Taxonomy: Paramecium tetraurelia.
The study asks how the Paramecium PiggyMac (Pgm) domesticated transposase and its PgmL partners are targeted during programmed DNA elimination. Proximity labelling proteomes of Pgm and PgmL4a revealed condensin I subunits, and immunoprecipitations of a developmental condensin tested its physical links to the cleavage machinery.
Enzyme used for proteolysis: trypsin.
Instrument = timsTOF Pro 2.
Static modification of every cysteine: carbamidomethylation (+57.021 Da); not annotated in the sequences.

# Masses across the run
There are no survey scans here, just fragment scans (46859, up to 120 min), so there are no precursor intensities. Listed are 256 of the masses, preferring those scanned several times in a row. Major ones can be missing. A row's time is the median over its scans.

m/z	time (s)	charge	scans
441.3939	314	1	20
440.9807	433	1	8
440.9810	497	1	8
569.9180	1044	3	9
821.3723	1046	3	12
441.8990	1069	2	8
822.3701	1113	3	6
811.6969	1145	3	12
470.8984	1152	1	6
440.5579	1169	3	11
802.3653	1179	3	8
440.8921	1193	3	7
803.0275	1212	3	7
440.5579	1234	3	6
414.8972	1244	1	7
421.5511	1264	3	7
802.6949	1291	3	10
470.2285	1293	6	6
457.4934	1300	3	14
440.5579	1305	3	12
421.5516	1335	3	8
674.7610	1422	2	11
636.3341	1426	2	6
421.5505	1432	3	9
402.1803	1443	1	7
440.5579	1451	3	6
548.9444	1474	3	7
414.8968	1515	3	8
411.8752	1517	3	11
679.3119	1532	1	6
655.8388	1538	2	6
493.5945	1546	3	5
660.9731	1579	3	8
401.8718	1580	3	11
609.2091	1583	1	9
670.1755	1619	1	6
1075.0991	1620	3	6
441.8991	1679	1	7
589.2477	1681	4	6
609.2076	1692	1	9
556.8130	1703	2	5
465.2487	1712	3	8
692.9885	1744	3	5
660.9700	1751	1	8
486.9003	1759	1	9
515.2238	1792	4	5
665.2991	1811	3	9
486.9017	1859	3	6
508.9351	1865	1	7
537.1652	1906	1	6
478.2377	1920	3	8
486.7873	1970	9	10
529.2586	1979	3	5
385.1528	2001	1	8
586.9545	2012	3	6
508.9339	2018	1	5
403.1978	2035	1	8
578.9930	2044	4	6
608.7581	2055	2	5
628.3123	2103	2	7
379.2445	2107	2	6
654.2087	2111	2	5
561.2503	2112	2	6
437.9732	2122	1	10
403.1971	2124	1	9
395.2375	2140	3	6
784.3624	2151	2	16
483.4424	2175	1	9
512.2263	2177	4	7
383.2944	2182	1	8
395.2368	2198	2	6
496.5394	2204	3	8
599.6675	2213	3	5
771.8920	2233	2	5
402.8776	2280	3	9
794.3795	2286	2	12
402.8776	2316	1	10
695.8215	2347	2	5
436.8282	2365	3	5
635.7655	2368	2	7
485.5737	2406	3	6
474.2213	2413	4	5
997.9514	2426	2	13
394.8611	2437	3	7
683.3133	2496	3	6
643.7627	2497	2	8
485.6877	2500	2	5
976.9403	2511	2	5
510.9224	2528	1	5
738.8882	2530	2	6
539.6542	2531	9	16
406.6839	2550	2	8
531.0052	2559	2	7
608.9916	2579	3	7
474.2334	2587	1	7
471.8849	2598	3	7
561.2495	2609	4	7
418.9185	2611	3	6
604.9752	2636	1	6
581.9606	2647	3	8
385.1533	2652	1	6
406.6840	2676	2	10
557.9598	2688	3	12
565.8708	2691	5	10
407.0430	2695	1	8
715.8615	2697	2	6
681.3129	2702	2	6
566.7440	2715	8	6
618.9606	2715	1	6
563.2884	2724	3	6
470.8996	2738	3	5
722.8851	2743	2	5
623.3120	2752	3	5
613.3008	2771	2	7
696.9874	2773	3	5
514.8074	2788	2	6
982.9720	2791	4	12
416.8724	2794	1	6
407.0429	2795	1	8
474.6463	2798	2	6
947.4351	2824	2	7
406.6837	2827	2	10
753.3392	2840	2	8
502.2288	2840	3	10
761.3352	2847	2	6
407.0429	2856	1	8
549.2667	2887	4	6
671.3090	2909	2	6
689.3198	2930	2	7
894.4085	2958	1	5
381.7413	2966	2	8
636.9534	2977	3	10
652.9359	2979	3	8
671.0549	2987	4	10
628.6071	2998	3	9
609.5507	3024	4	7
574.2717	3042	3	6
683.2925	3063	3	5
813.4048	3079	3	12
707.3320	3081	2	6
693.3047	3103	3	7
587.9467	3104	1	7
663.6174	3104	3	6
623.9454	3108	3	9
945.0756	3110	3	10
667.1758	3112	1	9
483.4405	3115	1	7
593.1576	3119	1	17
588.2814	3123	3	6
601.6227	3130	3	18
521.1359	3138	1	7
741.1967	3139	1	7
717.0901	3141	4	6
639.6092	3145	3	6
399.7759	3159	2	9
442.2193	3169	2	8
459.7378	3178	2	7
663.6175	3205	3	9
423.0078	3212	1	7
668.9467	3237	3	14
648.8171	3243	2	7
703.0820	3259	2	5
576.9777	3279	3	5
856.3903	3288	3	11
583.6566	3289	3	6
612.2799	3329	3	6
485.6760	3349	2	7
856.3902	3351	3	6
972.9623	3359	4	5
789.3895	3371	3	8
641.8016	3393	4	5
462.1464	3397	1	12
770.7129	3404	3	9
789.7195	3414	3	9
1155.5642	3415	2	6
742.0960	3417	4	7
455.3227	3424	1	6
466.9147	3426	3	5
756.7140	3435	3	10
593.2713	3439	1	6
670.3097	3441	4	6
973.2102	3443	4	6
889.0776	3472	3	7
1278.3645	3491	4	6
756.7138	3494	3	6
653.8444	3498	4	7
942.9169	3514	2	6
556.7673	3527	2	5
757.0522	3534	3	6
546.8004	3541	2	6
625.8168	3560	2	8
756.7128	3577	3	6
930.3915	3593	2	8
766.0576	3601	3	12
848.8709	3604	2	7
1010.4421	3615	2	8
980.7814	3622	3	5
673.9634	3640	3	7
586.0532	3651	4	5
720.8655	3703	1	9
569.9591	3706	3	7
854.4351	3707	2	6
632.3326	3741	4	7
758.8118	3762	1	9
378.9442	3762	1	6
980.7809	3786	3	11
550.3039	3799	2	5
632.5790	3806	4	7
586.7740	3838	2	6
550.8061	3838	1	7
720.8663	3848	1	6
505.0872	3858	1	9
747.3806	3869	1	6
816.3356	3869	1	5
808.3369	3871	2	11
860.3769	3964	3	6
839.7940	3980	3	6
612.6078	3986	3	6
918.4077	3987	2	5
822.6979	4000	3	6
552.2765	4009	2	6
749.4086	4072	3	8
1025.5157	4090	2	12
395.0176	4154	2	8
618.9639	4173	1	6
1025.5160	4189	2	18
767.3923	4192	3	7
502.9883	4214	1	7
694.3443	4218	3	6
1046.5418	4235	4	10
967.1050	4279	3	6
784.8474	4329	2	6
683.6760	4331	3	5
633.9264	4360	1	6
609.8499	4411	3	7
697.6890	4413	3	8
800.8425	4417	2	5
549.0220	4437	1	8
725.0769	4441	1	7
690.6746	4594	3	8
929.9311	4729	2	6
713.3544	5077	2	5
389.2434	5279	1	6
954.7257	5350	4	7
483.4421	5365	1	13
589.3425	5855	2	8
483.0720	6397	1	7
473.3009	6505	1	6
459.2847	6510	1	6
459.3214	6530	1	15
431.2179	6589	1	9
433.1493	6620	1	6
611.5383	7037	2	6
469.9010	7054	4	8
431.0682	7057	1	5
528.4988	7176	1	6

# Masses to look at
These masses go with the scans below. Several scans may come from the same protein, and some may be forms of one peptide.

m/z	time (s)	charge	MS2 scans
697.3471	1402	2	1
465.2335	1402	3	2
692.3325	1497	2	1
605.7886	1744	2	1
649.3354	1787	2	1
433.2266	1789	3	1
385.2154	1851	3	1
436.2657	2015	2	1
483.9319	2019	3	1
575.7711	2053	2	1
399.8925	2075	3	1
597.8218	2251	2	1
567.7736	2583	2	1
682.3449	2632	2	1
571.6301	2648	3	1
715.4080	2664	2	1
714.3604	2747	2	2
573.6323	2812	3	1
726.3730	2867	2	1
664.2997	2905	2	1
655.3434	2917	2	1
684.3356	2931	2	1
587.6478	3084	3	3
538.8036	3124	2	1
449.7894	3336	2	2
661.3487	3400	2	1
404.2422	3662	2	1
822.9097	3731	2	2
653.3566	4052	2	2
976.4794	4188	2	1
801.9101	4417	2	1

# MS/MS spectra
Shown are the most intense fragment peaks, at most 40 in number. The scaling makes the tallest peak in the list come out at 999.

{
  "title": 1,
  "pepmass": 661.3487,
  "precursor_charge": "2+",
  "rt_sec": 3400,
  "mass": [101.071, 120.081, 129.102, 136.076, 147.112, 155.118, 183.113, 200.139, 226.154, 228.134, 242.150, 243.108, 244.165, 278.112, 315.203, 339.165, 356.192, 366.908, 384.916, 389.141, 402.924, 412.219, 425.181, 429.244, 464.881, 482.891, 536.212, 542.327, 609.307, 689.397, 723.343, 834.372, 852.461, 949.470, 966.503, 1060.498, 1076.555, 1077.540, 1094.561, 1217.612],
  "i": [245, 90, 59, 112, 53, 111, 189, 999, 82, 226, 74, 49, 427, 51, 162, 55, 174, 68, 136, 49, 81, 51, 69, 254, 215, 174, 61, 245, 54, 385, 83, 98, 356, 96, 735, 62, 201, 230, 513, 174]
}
Peptide call: NLQNYFLNAPK
Estimated confidence: 99%
Protein: B box-type domain-containing protein (GSPATT00028657001, A0BGF5)
Annotation:
* 200.14 = a(2)
* 966.50 = y(8)
* 1094.56 = y(9)
* 244.17 = y(2)
* 689.40 = y(6)
* 852.46 = y(7)
* 429.24 = y(4)
* 542.33 = y(5)
* 101.07 = imm(Q)
* 1077.54 = y(9)-17
* 228.13 = b(2)
* 356.19 = b(3)
* 315.20 = y(3)
* 136.08 = imm(Y)
* 949.47 = y(8)-17
* 120.08 = imm(F)
* 226.15 = y(2)-18
* 242.15 = int. LQ
* 425.18 = int. NYF
* 129.10 = y(1)-18
* 339.17 = b(3)-17
* 147.11 = y(1)
* 412.22 = y(4)-17
* 278.11 = int. NY
* 243.11 = int. QN

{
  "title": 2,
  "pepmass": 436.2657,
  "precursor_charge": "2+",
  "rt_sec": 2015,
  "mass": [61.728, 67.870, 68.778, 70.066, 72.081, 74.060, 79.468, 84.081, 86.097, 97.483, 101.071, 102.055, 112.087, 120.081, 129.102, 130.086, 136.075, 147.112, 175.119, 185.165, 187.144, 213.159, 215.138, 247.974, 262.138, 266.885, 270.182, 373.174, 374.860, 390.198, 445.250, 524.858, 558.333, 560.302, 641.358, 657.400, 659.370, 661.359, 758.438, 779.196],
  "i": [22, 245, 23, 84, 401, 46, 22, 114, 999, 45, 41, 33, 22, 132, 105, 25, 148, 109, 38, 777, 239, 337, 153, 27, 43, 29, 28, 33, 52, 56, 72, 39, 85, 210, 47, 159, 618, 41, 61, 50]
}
Peptide call: LVVGLQDK
Estimated confidence: 95%
Protein: B box-type domain-containing protein (GSPATT00028657001, A0BGF5)
Annotation:
* 86.10 = imm(L/I)
* 185.17 = a(2)
* 659.37 = y(6)
* 72.08 = imm(V)
* 213.16 = b(2)
* 560.30 = y(5)
* 84.08 = imm(K-17)
* 147.11 = y(1)
* 129.10 = y(1)-18
* 758.44 = y(7)
* 390.20 = y(3)
* 641.36 = y(6)-18
* 262.14 = y(2)
* 101.07 = imm(Q)
* 373.17 = y(3)-17
* 270.18 = int. VGL
* 130.09 = y(1)-17

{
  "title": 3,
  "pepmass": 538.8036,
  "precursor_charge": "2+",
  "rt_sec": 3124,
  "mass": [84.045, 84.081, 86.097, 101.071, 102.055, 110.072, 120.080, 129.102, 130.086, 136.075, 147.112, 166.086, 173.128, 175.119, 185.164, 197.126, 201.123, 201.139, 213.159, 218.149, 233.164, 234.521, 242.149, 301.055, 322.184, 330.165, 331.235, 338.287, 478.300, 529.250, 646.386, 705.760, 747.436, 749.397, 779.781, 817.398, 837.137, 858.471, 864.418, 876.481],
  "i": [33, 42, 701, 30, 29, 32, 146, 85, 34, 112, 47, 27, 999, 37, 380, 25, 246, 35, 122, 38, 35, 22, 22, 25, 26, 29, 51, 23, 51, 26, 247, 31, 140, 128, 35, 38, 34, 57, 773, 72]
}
Peptide call: SLETPAFLAK
Estimated confidence: 99%
Protein: Uncharacterized protein (GSPATT00008760001, A0CNF1)
Annotation:
* 173.13 = a(2)
* 86.10 = imm(L/I)
* 646.39 = y(6)
* 201.12 = b(2)
* 120.08 = imm(F)
* 747.44 = y(7)
* 129.10 = y(1)-18
* 876.48 = y(8)
* 858.47 = y(8)-18
* 331.24 = y(3)
* 478.30 = y(4)
* 147.11 = y(1)
* 84.08 = imm(K-17)
* 218.15 = y(2)
* 130.09 = y(1)-17
* 84.05 = imm(E-18)
* 102.06 = imm(E)
* 330.17 = b(3)

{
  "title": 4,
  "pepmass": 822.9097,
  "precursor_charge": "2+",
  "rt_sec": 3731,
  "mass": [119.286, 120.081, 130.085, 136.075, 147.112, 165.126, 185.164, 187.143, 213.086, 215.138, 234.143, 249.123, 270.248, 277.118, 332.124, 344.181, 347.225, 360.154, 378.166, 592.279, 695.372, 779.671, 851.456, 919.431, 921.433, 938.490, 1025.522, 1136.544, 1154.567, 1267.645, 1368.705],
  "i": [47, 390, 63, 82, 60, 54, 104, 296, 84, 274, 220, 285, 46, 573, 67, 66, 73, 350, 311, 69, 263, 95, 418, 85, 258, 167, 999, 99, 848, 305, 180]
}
Peptide call: FETLESSGVSNFISK
Estimated confidence: 99%
Protein: Uncharacterized protein (GSPATT00001745001, A0D6N7)
Annotation:
* 1025.52 = y(10)
* 1154.57 = y(11)
* 277.12 = b(2)
* 851.46 = y(8)
* 120.08 = imm(F)
* 360.15 = b(3)-18
* 378.17 = b(3)
* 1267.65 = y(12)
* 187.14 = int. TL-28
* 249.12 = a(2)
* 215.14 = int. TL
* 695.37 = y(6)
* 234.14 = y(2)
* 1368.71 = y(13)
* 938.49 = y(9)
* 1136.54 = y(11)-18
* 347.23 = y(3)
* 344.18 = int. ETL
* 130.09 = y(1)-17
* 147.11 = y(1)

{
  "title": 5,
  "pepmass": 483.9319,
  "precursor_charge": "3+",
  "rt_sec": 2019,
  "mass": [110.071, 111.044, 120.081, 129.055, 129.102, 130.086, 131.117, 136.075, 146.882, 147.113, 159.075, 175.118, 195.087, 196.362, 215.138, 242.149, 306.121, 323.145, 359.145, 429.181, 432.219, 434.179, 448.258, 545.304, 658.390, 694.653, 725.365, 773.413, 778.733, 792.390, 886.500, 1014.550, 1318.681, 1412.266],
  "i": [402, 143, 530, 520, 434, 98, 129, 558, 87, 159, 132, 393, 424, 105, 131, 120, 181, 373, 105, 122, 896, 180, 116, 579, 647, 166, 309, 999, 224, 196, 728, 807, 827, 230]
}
Peptide call: IQGHQIDLIQER
Estimated confidence: 99%
Protein: B box-type domain-containing protein (GSPATT00028657001, A0BGF5)
Annotation:
* 773.41 = y(6)
* 432.22 = y(3)
* 1318.68 = y(11)-18
* 1014.55 = y(8)
* 886.50 = y(7)
* 658.39 = y(5)
* 545.30 = y(4)
* 195.09 = int. GH
* 110.07 = imm(H)
* 175.12 = y(1)
* 323.15 = int. QGH
* 792.39 = b(7)
* 242.15 = b(2)

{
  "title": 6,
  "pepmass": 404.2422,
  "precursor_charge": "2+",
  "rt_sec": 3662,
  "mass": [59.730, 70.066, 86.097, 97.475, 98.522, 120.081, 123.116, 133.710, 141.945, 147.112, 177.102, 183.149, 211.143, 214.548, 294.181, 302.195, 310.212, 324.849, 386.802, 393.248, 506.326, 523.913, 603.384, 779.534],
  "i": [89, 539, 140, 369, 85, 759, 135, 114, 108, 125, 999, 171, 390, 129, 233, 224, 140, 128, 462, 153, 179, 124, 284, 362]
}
Peptide call: GFPLVFK
Estimated confidence: 99%
Protein: Uncharacterized protein (GSPATT00029375001, A0BJN0)
Annotation:
* 177.10 = a(2)
* 120.08 = imm(F)
* 70.07 = imm(P)
* 211.14 = int. PL
* 603.38 = y(5)
* 294.18 = y(2)
* 302.20 = y(5)^2
* 506.33 = y(4)
* 183.15 = int. PL-28
* 393.25 = y(3)
* 310.21 = int. PLV
* 86.10 = imm(L/I)
* 147.11 = y(1)

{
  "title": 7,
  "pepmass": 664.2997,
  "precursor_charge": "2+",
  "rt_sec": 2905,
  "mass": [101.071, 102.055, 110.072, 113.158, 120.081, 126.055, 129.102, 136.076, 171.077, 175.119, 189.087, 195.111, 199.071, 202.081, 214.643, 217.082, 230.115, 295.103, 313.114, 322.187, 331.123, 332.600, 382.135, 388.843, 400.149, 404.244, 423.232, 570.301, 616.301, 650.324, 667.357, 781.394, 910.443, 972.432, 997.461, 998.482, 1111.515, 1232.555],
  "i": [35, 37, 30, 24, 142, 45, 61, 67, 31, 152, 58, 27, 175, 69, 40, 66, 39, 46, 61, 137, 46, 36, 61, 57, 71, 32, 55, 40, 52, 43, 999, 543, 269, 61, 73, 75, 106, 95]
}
Peptide call: ESNSENPFTFR
Estimated confidence: 99%
Protein: B box-type domain-containing protein (GSPATT00028657001, A0BGF5)
Annotation:
* 667.36 = y(5)
* 781.39 = y(6)
* 910.44 = y(7)
* 199.07 = b(2)-18
* 175.12 = y(1)
* 120.08 = imm(F)
* 322.19 = y(2)
* 1111.52 = y(9)
* 997.46 = y(8)
* 400.15 = b(4)-18
* 202.08 = int. SN
* 217.08 = b(2)
* 313.11 = b(3)-18
* 189.09 = a(2)
* 423.23 = y(3)
* 331.12 = b(3)
* 650.32 = y(5)-17
* 570.30 = y(4)
* 102.06 = a(1)

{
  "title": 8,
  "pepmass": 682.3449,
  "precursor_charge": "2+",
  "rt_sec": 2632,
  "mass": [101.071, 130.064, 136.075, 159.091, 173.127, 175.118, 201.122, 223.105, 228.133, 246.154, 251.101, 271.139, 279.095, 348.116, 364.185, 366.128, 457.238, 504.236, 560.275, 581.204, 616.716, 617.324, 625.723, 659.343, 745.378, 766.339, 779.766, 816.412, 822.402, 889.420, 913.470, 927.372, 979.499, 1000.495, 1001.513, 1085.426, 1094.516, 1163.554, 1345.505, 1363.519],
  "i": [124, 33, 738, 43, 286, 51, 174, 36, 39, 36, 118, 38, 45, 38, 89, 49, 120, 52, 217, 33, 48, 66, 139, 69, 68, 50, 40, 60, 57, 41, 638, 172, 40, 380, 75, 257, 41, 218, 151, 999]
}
Peptide call: SLYSPAQIEAER
Estimated confidence: 99%
Protein: Uncharacterized protein (GSPATT00001745001, A0D6N7)
Annotation:
* 136.08 = imm(Y)
* 913.47 = y(8)
* 1000.50 = y(9)
* 173.13 = a(2)
* 1163.55 = y(10)
* 201.12 = b(2)
* 101.07 = imm(Q)
* 457.24 = y(8)^2
* 251.10 = int. YS
* 364.19 = b(3)
* 745.38 = y(6)
* 617.32 = y(5)
* 816.41 = y(7)
* 504.24 = y(4)
* 175.12 = y(1)
* 223.11 = int. YS-28

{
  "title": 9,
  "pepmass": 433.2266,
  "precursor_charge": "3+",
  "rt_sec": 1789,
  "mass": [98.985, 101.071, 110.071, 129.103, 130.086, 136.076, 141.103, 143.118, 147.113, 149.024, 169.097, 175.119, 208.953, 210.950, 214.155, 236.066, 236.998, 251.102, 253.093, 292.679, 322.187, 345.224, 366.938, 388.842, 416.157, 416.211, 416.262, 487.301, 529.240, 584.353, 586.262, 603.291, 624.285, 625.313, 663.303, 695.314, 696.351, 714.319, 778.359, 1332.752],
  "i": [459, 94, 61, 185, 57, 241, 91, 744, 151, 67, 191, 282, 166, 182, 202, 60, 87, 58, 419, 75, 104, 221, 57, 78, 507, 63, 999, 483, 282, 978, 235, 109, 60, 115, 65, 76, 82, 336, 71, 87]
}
Peptide call: DHYLGQPAAGIR
Estimated confidence: 99%
Protein: a variant or close relative of Uncharacterized protein (GSPATT00001745001, A0D6N7)
Annotation:
* 416.26 = y(4)
* 584.35 = y(6)
* 416.16 = b(3)
* 487.30 = y(5)
* 253.09 = b(2)
* 714.32 = b(6)
* 175.12 = y(1)
* 529.24 = b(4)
* 136.08 = imm(Y)
* 586.26 = b(5)
* 345.22 = y(3)
* 169.10 = int. PA
* 101.07 = imm(Q)
* 141.10 = int. PA-28
* 292.68 = y(6)^2
* 110.07 = imm(H)

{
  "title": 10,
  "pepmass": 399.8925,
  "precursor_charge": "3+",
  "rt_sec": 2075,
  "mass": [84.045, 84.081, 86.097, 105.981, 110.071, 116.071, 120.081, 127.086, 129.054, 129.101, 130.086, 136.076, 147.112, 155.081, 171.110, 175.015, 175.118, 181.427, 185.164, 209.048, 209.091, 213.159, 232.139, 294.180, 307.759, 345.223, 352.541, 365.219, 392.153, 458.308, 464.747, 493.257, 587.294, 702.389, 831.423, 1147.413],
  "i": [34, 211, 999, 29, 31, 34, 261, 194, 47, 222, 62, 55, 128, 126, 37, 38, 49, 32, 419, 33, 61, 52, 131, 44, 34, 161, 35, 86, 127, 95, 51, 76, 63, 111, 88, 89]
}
Peptide call: VIGPESHIFAK
Estimated confidence: 98%
Protein: T-complex protein 1 subunit alpha (GSPATT00012928001, A0D326)
Annotation:
* 86.10 = imm(L/I)
* 185.16 = a(2)
* 120.08 = imm(F)
* 129.10 = y(1)-18
* 84.08 = imm(K-17)
* 127.09 = int. GP-28
* 147.11 = y(1)
* 155.08 = int. GP
* 702.39 = y(6)
* 831.42 = y(7)
* 365.22 = y(3)
* 493.26 = y(9)^2
* 130.09 = y(1)-17
* 213.16 = b(2)
* 464.75 = y(8)^2
* 84.05 = imm(E-18)
* 110.07 = imm(H)

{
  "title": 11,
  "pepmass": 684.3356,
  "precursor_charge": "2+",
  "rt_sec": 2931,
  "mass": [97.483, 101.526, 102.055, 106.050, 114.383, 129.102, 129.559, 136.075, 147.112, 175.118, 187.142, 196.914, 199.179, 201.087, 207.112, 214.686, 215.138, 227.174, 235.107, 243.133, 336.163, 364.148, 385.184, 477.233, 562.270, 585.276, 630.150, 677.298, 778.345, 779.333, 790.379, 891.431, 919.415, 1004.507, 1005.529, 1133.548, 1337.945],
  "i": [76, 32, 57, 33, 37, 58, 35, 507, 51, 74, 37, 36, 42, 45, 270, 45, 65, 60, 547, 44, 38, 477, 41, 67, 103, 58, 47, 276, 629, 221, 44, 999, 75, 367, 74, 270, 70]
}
Peptide call: YAEILTDVCQR
Estimated confidence: 99%
Protein: Sulfide:quinone oxidoreductase, mitochondrial (GSPATT00026170001, A0EEV6)
Annotation:
* 891.43 = y(7)
* 778.35 = y(6)
* 235.11 = b(2)
* 136.08 = imm(Y)
* 364.15 = b(3)
* 1004.51 = y(8)
* 677.30 = y(5)
* 207.11 = a(2)
* 1133.55 = y(9)
* 562.27 = y(4)
* 175.12 = y(1)
* 477.23 = b(4)
* 215.14 = int. LT
* 227.17 = int. IL
* 102.06 = imm(E)
* 201.09 = int. AE
* 243.13 = int. EI
* 199.18 = int. IL-28
* 187.14 = int. LT-28

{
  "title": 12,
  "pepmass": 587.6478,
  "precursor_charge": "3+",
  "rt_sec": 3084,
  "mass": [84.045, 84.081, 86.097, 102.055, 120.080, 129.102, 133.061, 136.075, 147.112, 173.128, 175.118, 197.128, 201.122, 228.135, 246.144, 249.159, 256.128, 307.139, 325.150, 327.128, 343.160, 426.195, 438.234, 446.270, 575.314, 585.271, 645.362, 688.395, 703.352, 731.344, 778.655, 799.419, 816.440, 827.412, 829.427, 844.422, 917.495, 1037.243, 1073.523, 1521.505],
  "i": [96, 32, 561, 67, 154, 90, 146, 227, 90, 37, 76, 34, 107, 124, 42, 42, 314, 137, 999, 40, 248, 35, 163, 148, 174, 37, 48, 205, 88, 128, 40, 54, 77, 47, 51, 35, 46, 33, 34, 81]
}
Peptide call: YDRPQALTQLETGLR
Estimated confidence: 90%
Protein: Uncharacterized protein (GSPATT00001745001, A0D6N7)
Annotation:
* 86.10 = imm(L/I)
* 136.08 = imm(Y)
* 688.40 = y(6)
* 575.31 = y(5)
* 446.27 = y(4)
* 731.34 = b(6)
* 84.05 = imm(E-18)
* 703.35 = a(6)
* 816.44 = y(7)
* 175.12 = y(1)
* 102.06 = imm(E)
* 799.42 = y(7)-17
* 827.41 = b(7)-17
* 917.50 = y(8)
* 844.42 = b(7)
* 1073.52 = b(9)

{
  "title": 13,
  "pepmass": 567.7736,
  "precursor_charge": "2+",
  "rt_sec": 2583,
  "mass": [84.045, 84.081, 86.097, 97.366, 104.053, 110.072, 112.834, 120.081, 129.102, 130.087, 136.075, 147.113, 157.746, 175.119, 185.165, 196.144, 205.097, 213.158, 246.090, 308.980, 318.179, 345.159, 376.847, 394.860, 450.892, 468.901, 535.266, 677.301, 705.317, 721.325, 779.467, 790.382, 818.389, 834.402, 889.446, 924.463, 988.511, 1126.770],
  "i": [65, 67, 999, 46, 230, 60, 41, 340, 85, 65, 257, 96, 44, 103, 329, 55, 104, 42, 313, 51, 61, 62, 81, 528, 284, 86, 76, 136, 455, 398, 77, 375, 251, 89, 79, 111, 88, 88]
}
Peptide call: MNVLNDCLR
Estimated confidence: 98%
Protein: Chromosome undetermined scaffold_119, whole genome shotgun sequence (GSPATT00012074001, A0BNY3)
Annotation:
* 86.10 = imm(L/I)
* 790.38 = y(6)
* 246.09 = b(2)
* 104.05 = imm(M)
* 677.30 = y(5)
* 175.12 = y(1)
* 889.45 = y(7)
* 345.16 = b(3)

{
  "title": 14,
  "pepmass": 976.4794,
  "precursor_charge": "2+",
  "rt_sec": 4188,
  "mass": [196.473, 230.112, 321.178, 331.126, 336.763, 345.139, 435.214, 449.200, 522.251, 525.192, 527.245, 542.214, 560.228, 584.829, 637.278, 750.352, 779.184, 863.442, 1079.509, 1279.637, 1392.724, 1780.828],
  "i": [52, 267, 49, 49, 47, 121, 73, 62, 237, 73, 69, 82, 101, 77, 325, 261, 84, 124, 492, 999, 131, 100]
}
Peptide call: TQDSQISITDILDSNSSK
Estimated confidence: 99%
Protein: B box-type domain-containing protein (GSPATT00028657001, A0BGF5)
Annotation:
* 1279.64 = y(12)
* 1079.51 = y(10)
* 637.28 = y(6)
* 230.11 = b(2)
* 750.35 = y(7)
* 522.25 = y(5)
* 1392.72 = y(13)
* 863.44 = y(8)
* 345.14 = b(3)
* 560.23 = b(5)
* 542.21 = b(5)-18
* 435.21 = y(4)
* 321.18 = y(3)
* 331.13 = int. QDS

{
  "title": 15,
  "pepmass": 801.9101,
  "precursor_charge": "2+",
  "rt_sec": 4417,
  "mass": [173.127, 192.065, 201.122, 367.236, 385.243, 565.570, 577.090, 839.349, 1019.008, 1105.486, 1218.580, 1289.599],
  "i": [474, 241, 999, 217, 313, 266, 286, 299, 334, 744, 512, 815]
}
Peptide call: SIIAIDDDLEEIEK
Estimated confidence: 90%
Protein: B box-type domain-containing protein (GSPATT00028657001, A0BGF5)
Annotation:
* 201.12 = b(2)
* 1289.60 = y(11)
* 1105.49 = y(9)
* 1218.58 = y(10)
* 173.13 = a(2)
* 385.24 = b(4)
* 367.24 = b(4)-18

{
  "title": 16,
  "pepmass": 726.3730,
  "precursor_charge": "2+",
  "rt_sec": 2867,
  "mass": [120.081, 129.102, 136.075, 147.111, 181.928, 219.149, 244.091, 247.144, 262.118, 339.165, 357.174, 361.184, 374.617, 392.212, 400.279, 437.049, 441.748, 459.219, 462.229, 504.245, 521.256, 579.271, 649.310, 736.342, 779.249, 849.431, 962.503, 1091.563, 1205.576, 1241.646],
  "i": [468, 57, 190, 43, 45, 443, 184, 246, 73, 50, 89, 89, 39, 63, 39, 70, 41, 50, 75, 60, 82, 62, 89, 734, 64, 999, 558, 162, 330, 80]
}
Peptide call: VFNELLSQESSAK
Estimated confidence: 99%
Protein: Uncharacterized protein (GSPATT00001745001, A0D6N7)
Annotation:
* 849.43 = y(8)
* 736.34 = y(7)
* 962.50 = y(9)
* 120.08 = imm(F)
* 219.15 = a(2)
* 1205.58 = y(11)
* 247.14 = b(2)
* 244.09 = int. NE
* 1091.56 = y(10)
* 357.17 = int. NEL
* 649.31 = y(6)
* 361.18 = b(3)
* 521.26 = y(5)
* 262.12 = int. FN
* 392.21 = y(4)
* 504.25 = int. FNEL
* 129.10 = y(1)-18
* 339.17 = int. NEL-18
* 147.11 = y(1)

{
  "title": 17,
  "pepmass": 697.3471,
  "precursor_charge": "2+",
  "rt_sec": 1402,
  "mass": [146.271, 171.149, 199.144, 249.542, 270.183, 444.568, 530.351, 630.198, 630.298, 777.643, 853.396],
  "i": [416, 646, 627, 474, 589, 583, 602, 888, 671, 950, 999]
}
Peptide call: VVAEAAHYTNYR
Estimated confidence: 90%
Protein: Uncharacterized protein (GSPATT00001745001, A0D6N7)
Annotation:
* 853.40 = y(6)
* 171.15 = a(2)
* 199.14 = b(2)
* 270.18 = b(3)

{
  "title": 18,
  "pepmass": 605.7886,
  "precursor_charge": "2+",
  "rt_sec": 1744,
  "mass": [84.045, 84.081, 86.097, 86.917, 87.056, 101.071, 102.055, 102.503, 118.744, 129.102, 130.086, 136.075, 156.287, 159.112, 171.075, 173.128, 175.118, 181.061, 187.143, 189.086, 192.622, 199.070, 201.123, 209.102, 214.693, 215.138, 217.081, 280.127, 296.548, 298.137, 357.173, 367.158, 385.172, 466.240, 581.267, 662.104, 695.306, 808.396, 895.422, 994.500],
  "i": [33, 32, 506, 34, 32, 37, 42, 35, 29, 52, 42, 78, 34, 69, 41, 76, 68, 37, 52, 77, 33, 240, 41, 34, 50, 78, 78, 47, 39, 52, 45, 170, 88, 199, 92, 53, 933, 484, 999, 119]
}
Peptide call: ESVSINDQYR
Estimated confidence: 99%
Protein: Uncharacterized protein (GSPATT00001745001, A0D6N7)
Annotation:
* 895.42 = y(7)
* 695.31 = y(5)
* 86.10 = imm(L/I)
* 808.40 = y(6)
* 199.07 = b(2)-18
* 466.24 = y(3)
* 994.50 = y(8)
* 581.27 = y(4)
* 385.17 = b(4)-18
* 217.08 = b(2)
* 136.08 = imm(Y)
* 189.09 = a(2)
* 173.13 = int. SI-28
* 175.12 = y(1)
* 298.14 = b(3)-18
* 102.06 = a(1)
* 201.12 = int. SI
* 101.07 = imm(Q)
* 84.05 = imm(E-18)
* 87.06 = imm(N)

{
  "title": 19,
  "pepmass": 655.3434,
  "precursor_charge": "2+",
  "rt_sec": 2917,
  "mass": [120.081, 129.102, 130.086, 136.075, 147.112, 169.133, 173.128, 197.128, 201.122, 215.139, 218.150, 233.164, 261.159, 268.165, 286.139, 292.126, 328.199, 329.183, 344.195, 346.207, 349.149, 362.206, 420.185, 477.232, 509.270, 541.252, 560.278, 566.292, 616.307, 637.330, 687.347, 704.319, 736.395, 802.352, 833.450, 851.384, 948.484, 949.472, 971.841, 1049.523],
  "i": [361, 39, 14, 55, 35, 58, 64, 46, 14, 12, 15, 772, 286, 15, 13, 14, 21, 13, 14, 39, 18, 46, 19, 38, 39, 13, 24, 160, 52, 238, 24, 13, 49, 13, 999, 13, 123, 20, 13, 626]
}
Peptide call: FITDPVAGYQAK
Estimated confidence: 99%
Protein: Fatty acid hydroxylase domain-containing protein (GSPATT00010676001, A0CUK9)
Annotation:
* 833.45 = y(8)
* 233.16 = a(2)
* 1049.52 = y(10)
* 120.08 = imm(F)
* 261.16 = b(2)
* 637.33 = y(6)
* 566.29 = y(5)
* 948.48 = y(9)
* 169.13 = int. PV-28
* 136.08 = imm(Y)
* 616.31 = int. PVAGYQ
* 736.40 = y(7)
* 197.13 = int. PV
* 362.21 = b(3)
* 129.10 = y(1)-18
* 346.21 = y(3)
* 509.27 = y(4)
* 477.23 = b(4)
* 147.11 = y(1)
* 328.20 = y(3)-18
* 420.19 = int. AGYQ
* 349.15 = int. GYQ
* 218.15 = y(2)
* 268.17 = int. PVA
* 201.12 = y(2)-17
* 130.09 = y(1)-17
* 344.20 = b(3)-18
* 292.13 = int. YQ
* 329.18 = y(3)-17
* 215.14 = int. IT

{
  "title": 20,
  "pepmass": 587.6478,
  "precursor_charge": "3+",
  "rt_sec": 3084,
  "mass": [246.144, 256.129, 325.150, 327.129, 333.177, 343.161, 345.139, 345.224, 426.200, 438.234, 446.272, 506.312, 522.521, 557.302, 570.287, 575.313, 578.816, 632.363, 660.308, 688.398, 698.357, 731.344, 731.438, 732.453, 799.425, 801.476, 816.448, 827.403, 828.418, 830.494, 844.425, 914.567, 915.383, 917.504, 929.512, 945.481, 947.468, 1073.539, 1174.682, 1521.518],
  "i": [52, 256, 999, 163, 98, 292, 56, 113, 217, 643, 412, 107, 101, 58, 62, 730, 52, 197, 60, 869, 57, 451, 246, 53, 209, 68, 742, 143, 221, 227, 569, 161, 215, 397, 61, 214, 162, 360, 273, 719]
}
The same precursor as scan 12 and at about the same time. The peaks in common include scan 12's b(6), b(7), b(9), y(4), y(5), y(6), y(7) and y(8).
Peptide call: YDRPQALTQLETGLR
Estimated confidence: 99%
Protein: Uncharacterized protein (GSPATT00001745001, A0D6N7)
Annotation:
* 688.40 = y(6)
* 816.45 = y(7)
* 575.31 = y(5)
* 844.43 = b(7)
* 731.34 = b(6)
* 446.27 = y(4)
* 917.50 = y(8)
* 1073.54 = b(9)
* 945.48 = b(8)
* 799.43 = y(14)^2
* 827.40 = b(7)-17
* 345.22 = y(3)
* 660.31 = b(5)
* 557.30 = y(5)-18

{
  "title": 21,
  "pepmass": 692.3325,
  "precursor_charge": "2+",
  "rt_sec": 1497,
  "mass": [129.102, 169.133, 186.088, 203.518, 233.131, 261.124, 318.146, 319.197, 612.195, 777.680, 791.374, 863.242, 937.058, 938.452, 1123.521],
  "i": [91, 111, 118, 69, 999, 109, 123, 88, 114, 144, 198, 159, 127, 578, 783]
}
Peptide call: M(ox)IGQFSQQETAK
Estimated confidence: 90%
Protein: B box-type domain-containing protein (GSPATT00028657001, A0BGF5)
Annotation:
* 233.13 = a(2)
* 1123.52 = y(10)
* 938.45 = y(8)
* 791.37 = y(7)
* 318.15 = b(3)
* 186.09 = int. GQ
* 261.12 = b(2)
* 129.10 = y(1)-18
* 319.20 = y(3)

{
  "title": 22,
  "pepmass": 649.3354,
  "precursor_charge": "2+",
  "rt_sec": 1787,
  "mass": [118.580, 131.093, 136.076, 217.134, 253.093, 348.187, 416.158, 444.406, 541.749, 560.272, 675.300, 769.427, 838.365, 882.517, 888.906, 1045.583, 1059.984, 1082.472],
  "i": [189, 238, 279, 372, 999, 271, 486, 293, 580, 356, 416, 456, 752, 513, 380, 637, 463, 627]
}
Peptide call: DHYLGQPAAGIR
Estimated confidence: 90%
Protein: a variant or close relative of Uncharacterized protein (GSPATT00001745001, A0D6N7)
Annotation:
* 253.09 = b(2)
* 1045.58 = y(10)
* 882.52 = y(9)
* 416.16 = b(3)
* 769.43 = y(8)
* 136.08 = imm(Y)

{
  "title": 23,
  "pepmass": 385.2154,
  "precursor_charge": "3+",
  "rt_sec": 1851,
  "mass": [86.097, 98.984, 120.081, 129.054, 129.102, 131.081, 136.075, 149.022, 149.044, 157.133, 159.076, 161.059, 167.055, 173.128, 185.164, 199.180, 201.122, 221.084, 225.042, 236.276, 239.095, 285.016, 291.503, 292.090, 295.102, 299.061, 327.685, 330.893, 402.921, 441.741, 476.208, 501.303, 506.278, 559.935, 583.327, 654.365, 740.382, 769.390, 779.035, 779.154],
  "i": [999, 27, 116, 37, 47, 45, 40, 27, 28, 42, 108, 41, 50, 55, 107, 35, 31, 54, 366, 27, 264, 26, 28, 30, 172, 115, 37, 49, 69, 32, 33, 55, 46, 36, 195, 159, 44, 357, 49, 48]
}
Peptide call: ISALDAGHLTR
Estimated confidence: 99%
Protein: Uncharacterized protein (GSPATT00001745001, A0D6N7)
Annotation:
* 86.10 = imm(L/I)
* 769.39 = y(7)
* 583.33 = y(5)
* 654.37 = y(6)
* 159.08 = int. SA
* 173.13 = a(2)
* 131.08 = int. SA-28
* 327.69 = y(6)^2
* 441.74 = y(8)^2
* 201.12 = b(2)

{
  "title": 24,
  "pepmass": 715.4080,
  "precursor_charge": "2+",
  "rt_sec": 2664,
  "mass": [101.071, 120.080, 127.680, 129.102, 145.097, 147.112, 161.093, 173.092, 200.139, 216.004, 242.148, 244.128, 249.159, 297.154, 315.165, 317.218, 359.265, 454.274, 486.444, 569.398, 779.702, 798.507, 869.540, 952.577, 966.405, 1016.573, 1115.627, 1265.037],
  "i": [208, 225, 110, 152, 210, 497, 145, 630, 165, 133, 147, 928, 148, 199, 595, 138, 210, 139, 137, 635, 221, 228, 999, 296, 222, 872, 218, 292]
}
Peptide call: TAAAVM(ox)AQTPILVK
Estimated confidence: 99%
Protein: Sulfide:quinone oxidoreductase, mitochondrial (GSPATT00026170001, A0EEV6)
Annotation:
* 869.54 = y(8)
* 244.13 = b(3)
* 1016.57 = y(9)
* 569.40 = y(5)
* 173.09 = b(2)
* 315.17 = b(4)
* 147.11 = y(1)
* 952.58 = y(9)-64
* 798.51 = y(7)
* 359.27 = y(3)
* 145.10 = a(2)
* 101.07 = imm(Q)
* 297.15 = b(4)-18
* 129.10 = y(1)-18
* 242.15 = int. AAV

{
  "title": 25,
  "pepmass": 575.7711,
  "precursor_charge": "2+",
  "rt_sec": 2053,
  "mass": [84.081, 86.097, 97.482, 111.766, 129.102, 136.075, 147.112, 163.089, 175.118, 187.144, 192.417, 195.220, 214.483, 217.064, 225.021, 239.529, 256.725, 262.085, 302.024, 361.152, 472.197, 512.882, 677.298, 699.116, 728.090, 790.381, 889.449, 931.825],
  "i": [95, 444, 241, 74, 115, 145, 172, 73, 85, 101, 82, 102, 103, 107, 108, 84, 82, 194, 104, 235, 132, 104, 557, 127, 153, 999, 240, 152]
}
Compared with scan 13, the neutral mass is about 16.00 Da heavier. Shared peaks include scan 13's y(1), y(5), y(6) and y(7). Shifted by that mass: that scan's b(2) to 262.09, b(3) to 361.15.
Peptide call: M(ox)NVLNDCLR
Estimated confidence: 99%
Protein: Chromosome undetermined scaffold_119, whole genome shotgun sequence (GSPATT00012074001, A0BNY3)
Annotation:
* 790.38 = y(6)
* 677.30 = y(5)
* 86.10 = imm(L/I)
* 889.45 = y(7)
* 361.15 = b(3)
* 262.09 = b(2)
* 175.12 = y(1)

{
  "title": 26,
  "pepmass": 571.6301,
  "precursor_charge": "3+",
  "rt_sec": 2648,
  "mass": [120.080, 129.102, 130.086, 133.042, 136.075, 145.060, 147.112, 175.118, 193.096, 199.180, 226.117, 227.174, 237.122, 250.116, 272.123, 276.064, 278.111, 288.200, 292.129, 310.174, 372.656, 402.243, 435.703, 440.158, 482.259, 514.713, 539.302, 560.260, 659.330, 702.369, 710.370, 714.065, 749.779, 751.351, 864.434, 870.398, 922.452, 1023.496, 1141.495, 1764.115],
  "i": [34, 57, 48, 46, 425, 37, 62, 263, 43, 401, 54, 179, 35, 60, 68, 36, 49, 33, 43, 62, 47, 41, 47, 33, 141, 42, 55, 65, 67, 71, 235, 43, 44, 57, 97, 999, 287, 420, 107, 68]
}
Peptide call: LLATYQTGYYHGIGR
Estimated confidence: 99%
Protein: Innexin (GSPATT00035928001, A0C7N1)
Annotation:
* 136.08 = imm(Y)
* 1023.50 = y(9)
* 199.18 = a(2)
* 922.45 = y(8)
* 175.12 = y(1)
* 227.17 = b(2)
* 702.37 = y(6)
* 539.30 = y(5)
* 292.13 = int. YQ
* 402.24 = y(4)

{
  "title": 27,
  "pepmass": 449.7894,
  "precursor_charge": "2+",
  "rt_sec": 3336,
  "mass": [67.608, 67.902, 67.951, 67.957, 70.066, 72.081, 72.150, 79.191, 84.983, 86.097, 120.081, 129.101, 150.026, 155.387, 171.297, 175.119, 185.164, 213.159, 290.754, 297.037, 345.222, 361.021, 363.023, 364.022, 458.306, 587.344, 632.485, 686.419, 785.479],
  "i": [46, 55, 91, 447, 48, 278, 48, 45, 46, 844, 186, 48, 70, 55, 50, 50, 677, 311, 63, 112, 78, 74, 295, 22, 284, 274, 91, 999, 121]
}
Peptide call: IVVELLGR
Estimated confidence: 99%
Protein: Chromosome undetermined scaffold_119, whole genome shotgun sequence (GSPATT00012074001, A0BNY3)
Annotation:
* 686.42 = y(6)
* 86.10 = imm(L/I)
* 185.16 = a(2)
* 213.16 = b(2)
* 458.31 = y(4)
* 72.08 = imm(V)
* 587.34 = y(5)
* 785.48 = y(7)
* 345.22 = y(3)
* 175.12 = y(1)

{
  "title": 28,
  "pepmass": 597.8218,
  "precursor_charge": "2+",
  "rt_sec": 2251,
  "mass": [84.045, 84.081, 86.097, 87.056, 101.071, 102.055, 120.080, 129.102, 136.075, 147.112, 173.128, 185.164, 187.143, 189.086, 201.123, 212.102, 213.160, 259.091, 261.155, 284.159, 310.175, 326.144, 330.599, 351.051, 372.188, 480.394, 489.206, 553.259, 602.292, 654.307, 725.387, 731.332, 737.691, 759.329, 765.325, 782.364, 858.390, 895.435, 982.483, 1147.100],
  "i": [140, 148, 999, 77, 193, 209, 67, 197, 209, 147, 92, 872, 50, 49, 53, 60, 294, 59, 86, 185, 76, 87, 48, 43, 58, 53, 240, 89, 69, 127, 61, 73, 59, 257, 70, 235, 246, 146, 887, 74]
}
Peptide call: VISIQTYENK
Estimated confidence: 99%
Protein: B box-type domain-containing protein (GSPATT00028657001, A0BGF5)
Annotation:
* 86.10 = imm(L/I)
* 982.48 = y(8)
* 185.16 = a(2)
* 213.16 = b(2)
* 782.36 = y(6)
* 102.06 = imm(E)
* 136.08 = imm(Y)
* 129.10 = y(1)-18
* 101.07 = imm(Q)
* 84.08 = imm(K-17)
* 147.11 = y(1)
* 84.05 = imm(E-18)
* 654.31 = y(5)
* 173.13 = int. IS-28
* 553.26 = y(4)
* 261.16 = y(2)
* 87.06 = imm(N)
* 372.19 = y(3)-18
* 201.12 = int. IS

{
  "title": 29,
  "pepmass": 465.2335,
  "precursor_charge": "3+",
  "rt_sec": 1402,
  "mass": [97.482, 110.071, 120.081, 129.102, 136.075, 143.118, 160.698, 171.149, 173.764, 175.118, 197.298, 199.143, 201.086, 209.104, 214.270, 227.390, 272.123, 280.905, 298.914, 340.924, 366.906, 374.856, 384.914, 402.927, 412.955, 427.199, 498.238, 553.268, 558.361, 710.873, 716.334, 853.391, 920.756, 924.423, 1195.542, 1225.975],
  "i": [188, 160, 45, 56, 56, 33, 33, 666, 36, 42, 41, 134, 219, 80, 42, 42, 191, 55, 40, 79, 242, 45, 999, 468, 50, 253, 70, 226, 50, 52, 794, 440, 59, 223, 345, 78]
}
Peptide call: VVAEAAHYTNYR
Estimated confidence: 99%
Protein: Uncharacterized protein (GSPATT00001745001, A0D6N7)
Annotation:
* 716.33 = y(5)
* 171.15 = a(2)
* 853.39 = y(6)
* 1195.54 = y(10)
* 427.20 = y(6)^2
* 553.27 = y(4)
* 924.42 = y(7)
* 201.09 = int. AE
* 272.12 = int. AEA
* 110.07 = imm(H)
* 199.14 = b(2)
* 209.10 = int. AH
* 498.24 = y(8)^2
* 136.08 = imm(Y)
* 175.12 = y(1)

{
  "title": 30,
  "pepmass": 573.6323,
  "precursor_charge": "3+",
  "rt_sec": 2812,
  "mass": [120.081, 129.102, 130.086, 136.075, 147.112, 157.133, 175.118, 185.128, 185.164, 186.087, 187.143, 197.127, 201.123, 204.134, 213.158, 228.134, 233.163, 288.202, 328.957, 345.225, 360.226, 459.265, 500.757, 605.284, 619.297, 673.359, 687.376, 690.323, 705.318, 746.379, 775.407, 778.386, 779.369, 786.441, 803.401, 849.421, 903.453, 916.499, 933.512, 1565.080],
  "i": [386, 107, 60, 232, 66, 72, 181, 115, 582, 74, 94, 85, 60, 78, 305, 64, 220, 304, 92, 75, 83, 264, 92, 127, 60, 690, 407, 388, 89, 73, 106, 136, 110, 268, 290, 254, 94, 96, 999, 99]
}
Peptide call: YDRPSALTQLDNGLR
Estimated confidence: 99%
Protein: a variant or close relative of Uncharacterized protein (GSPATT00001745001, A0D6N7)
Annotation:
* 687.38 = y(6)
* 690.32 = b(6)
* 288.20 = y(2)
* 803.40 = b(7)
* 459.27 = y(4)
* 136.08 = imm(Y)
* 175.12 = y(1)
* 775.41 = a(7)
* 345.23 = y(3)

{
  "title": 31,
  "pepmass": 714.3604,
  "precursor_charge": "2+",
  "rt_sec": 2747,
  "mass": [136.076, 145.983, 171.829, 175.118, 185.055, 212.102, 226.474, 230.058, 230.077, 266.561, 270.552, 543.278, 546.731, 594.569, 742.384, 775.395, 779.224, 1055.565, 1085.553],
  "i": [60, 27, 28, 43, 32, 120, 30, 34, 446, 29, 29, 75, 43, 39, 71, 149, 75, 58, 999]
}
Peptide call: DNIPNVTEEQIR
Estimated confidence: 90%
Protein: Uncharacterized protein (GSPATT00001745001, A0D6N7)
Annotation:
* 1085.55 = y(9)
* 230.08 = b(2)
* 775.40 = y(6)
* 212.10 = int. PN
* 543.28 = y(9)^2
* 175.12 = y(1)

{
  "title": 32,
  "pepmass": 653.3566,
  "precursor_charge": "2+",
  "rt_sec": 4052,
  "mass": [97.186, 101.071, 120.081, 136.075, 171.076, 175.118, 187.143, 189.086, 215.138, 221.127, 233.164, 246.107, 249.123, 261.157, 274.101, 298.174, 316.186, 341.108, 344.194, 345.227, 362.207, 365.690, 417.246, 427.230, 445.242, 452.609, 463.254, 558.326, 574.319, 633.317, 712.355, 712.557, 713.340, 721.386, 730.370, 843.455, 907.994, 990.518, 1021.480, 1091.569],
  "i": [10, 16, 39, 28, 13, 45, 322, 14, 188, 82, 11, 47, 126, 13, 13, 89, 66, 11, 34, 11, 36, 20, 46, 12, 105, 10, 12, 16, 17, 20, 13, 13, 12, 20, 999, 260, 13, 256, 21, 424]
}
Peptide call: TLTFLPSELER
Estimated confidence: 99%
Protein: Uncharacterized protein (GSPATT00001745001, A0D6N7)
Annotation:
* 730.37 = y(6)
* 1091.57 = y(9)
* 187.14 = a(2)
* 843.46 = y(7)
* 990.52 = y(8)
* 215.14 = b(2)
* 249.12 = int. TF
* 445.24 = b(4)-18
* 298.17 = b(3)-18
* 221.13 = int. TF-28
* 316.19 = b(3)
* 417.25 = y(3)
* 175.12 = y(1)
* 120.08 = imm(F)
* 362.21 = int. LTF
* 344.19 = int. LTF-18
* 633.32 = y(5)
* 365.69 = y(6)^2
* 558.33 = b(5)-18
* 261.16 = int. FL
* 712.36 = y(6)-18
* 463.25 = b(4)
* 713.34 = y(6)-17
* 233.16 = int. FL-28

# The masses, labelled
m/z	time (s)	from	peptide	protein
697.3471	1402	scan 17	VVAEAAHYTNYR	Uncharacterized protein (A0D6N7)
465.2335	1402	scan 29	VVAEAAHYTNYR	Uncharacterized protein (A0D6N7)
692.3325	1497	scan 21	M(ox)IGQFSQQETAK	B box-type domain-containing protein (A0BGF5)
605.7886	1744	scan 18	ESVSINDQYR	Uncharacterized protein (A0D6N7)
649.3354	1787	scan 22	DHYLGQPAAGIR	a variant or close relative of Uncharacterized protein (A0D6N7)
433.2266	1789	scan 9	DHYLGQPAAGIR	a variant or close relative of Uncharacterized protein (A0D6N7)
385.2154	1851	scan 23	ISALDAGHLTR	Uncharacterized protein (A0D6N7)
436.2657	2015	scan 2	LVVGLQDK	B box-type domain-containing protein (A0BGF5)
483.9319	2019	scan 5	IQGHQIDLIQER	B box-type domain-containing protein (A0BGF5)
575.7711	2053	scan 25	M(ox)NVLNDCLR	Chromosome undetermined scaffold_119, whole genome shotgun sequence (A0BNY3)
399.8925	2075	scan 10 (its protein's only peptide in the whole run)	VIGPESHIFAK	T-complex protein 1 subunit alpha (A0D326) (rests on one peptide)
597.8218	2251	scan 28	VISIQTYENK	B box-type domain-containing protein (A0BGF5)
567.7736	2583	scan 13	MNVLNDCLR	Chromosome undetermined scaffold_119, whole genome shotgun sequence (A0BNY3)
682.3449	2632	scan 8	SLYSPAQIEAER	Uncharacterized protein (A0D6N7)
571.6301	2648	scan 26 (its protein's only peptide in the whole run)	LLATYQTGYYHGIGR	Innexin (A0C7N1) (rests on one peptide)
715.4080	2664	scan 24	TAAAVM(ox)AQTPILVK	Sulfide:quinone oxidoreductase, mitochondrial (A0EEV6)
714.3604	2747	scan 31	DNIPNVTEEQIR	Uncharacterized protein (A0D6N7)
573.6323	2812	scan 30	YDRPSALTQLDNGLR	a variant or close relative of Uncharacterized protein (A0D6N7)
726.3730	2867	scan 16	VFNELLSQESSAK	Uncharacterized protein (A0D6N7)
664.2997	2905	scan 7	ESNSENPFTFR	B box-type domain-containing protein (A0BGF5)
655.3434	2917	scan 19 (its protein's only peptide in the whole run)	FITDPVAGYQAK	Fatty acid hydroxylase domain-containing protein (A0CUK9) (rests on one peptide)
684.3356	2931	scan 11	YAEILTDVCQR	Sulfide:quinone oxidoreductase, mitochondrial (A0EEV6)
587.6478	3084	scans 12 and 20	YDRPQALTQLETGLR	Uncharacterized protein (A0D6N7)
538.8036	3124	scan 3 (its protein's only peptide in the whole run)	SLETPAFLAK	Uncharacterized protein (A0CNF1) (rests on one peptide)
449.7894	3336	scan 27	IVVELLGR	Chromosome undetermined scaffold_119, whole genome shotgun sequence (A0BNY3)
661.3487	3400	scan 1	NLQNYFLNAPK	B box-type domain-containing protein (A0BGF5)
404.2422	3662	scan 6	GFPLVFK	Uncharacterized protein (A0BJN0)
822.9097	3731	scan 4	FETLESSGVSNFISK	Uncharacterized protein (A0D6N7)
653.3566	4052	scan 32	TLTFLPSELER	Uncharacterized protein (A0D6N7)
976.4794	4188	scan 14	TQDSQISITDILDSNSSK	B box-type domain-containing protein (A0BGF5)
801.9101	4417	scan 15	SIIAIDDDLEEIEK	B box-type domain-containing protein (A0BGF5)

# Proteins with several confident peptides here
- Scans 1, 2, 5, 7, 14, 15, 21 and 28: 8 peptides of B box-type domain-containing protein (GSPATT00028657001, A0BGF5). These scans cover residues 110-121, 164-175, 207-217, 250-263, 314-331, 497-507 and 600-617 of its 719 residues.
- Scans 4, 8, 9, 12, 16, 17, 18, 20, 22, 23, 29, 30, 31 and 32: 11 peptides of Uncharacterized protein (GSPATT00001745001, A0D6N7) or of its close relatives.
- Scans 11 and 24: 2 peptides of Sulfide:quinone oxidoreductase, mitochondrial (GSPATT00026170001, A0EEV6). These scans cover residues 222-232 and 322-335 of its 433 residues.
- Scans 13, 25 and 27: 2 peptides of Chromosome undetermined scaffold_119, whole genome shotgun sequence (GSPATT00012074001, A0BNY3). These scans cover residues 4-12 and 61-68 of its 130 residues.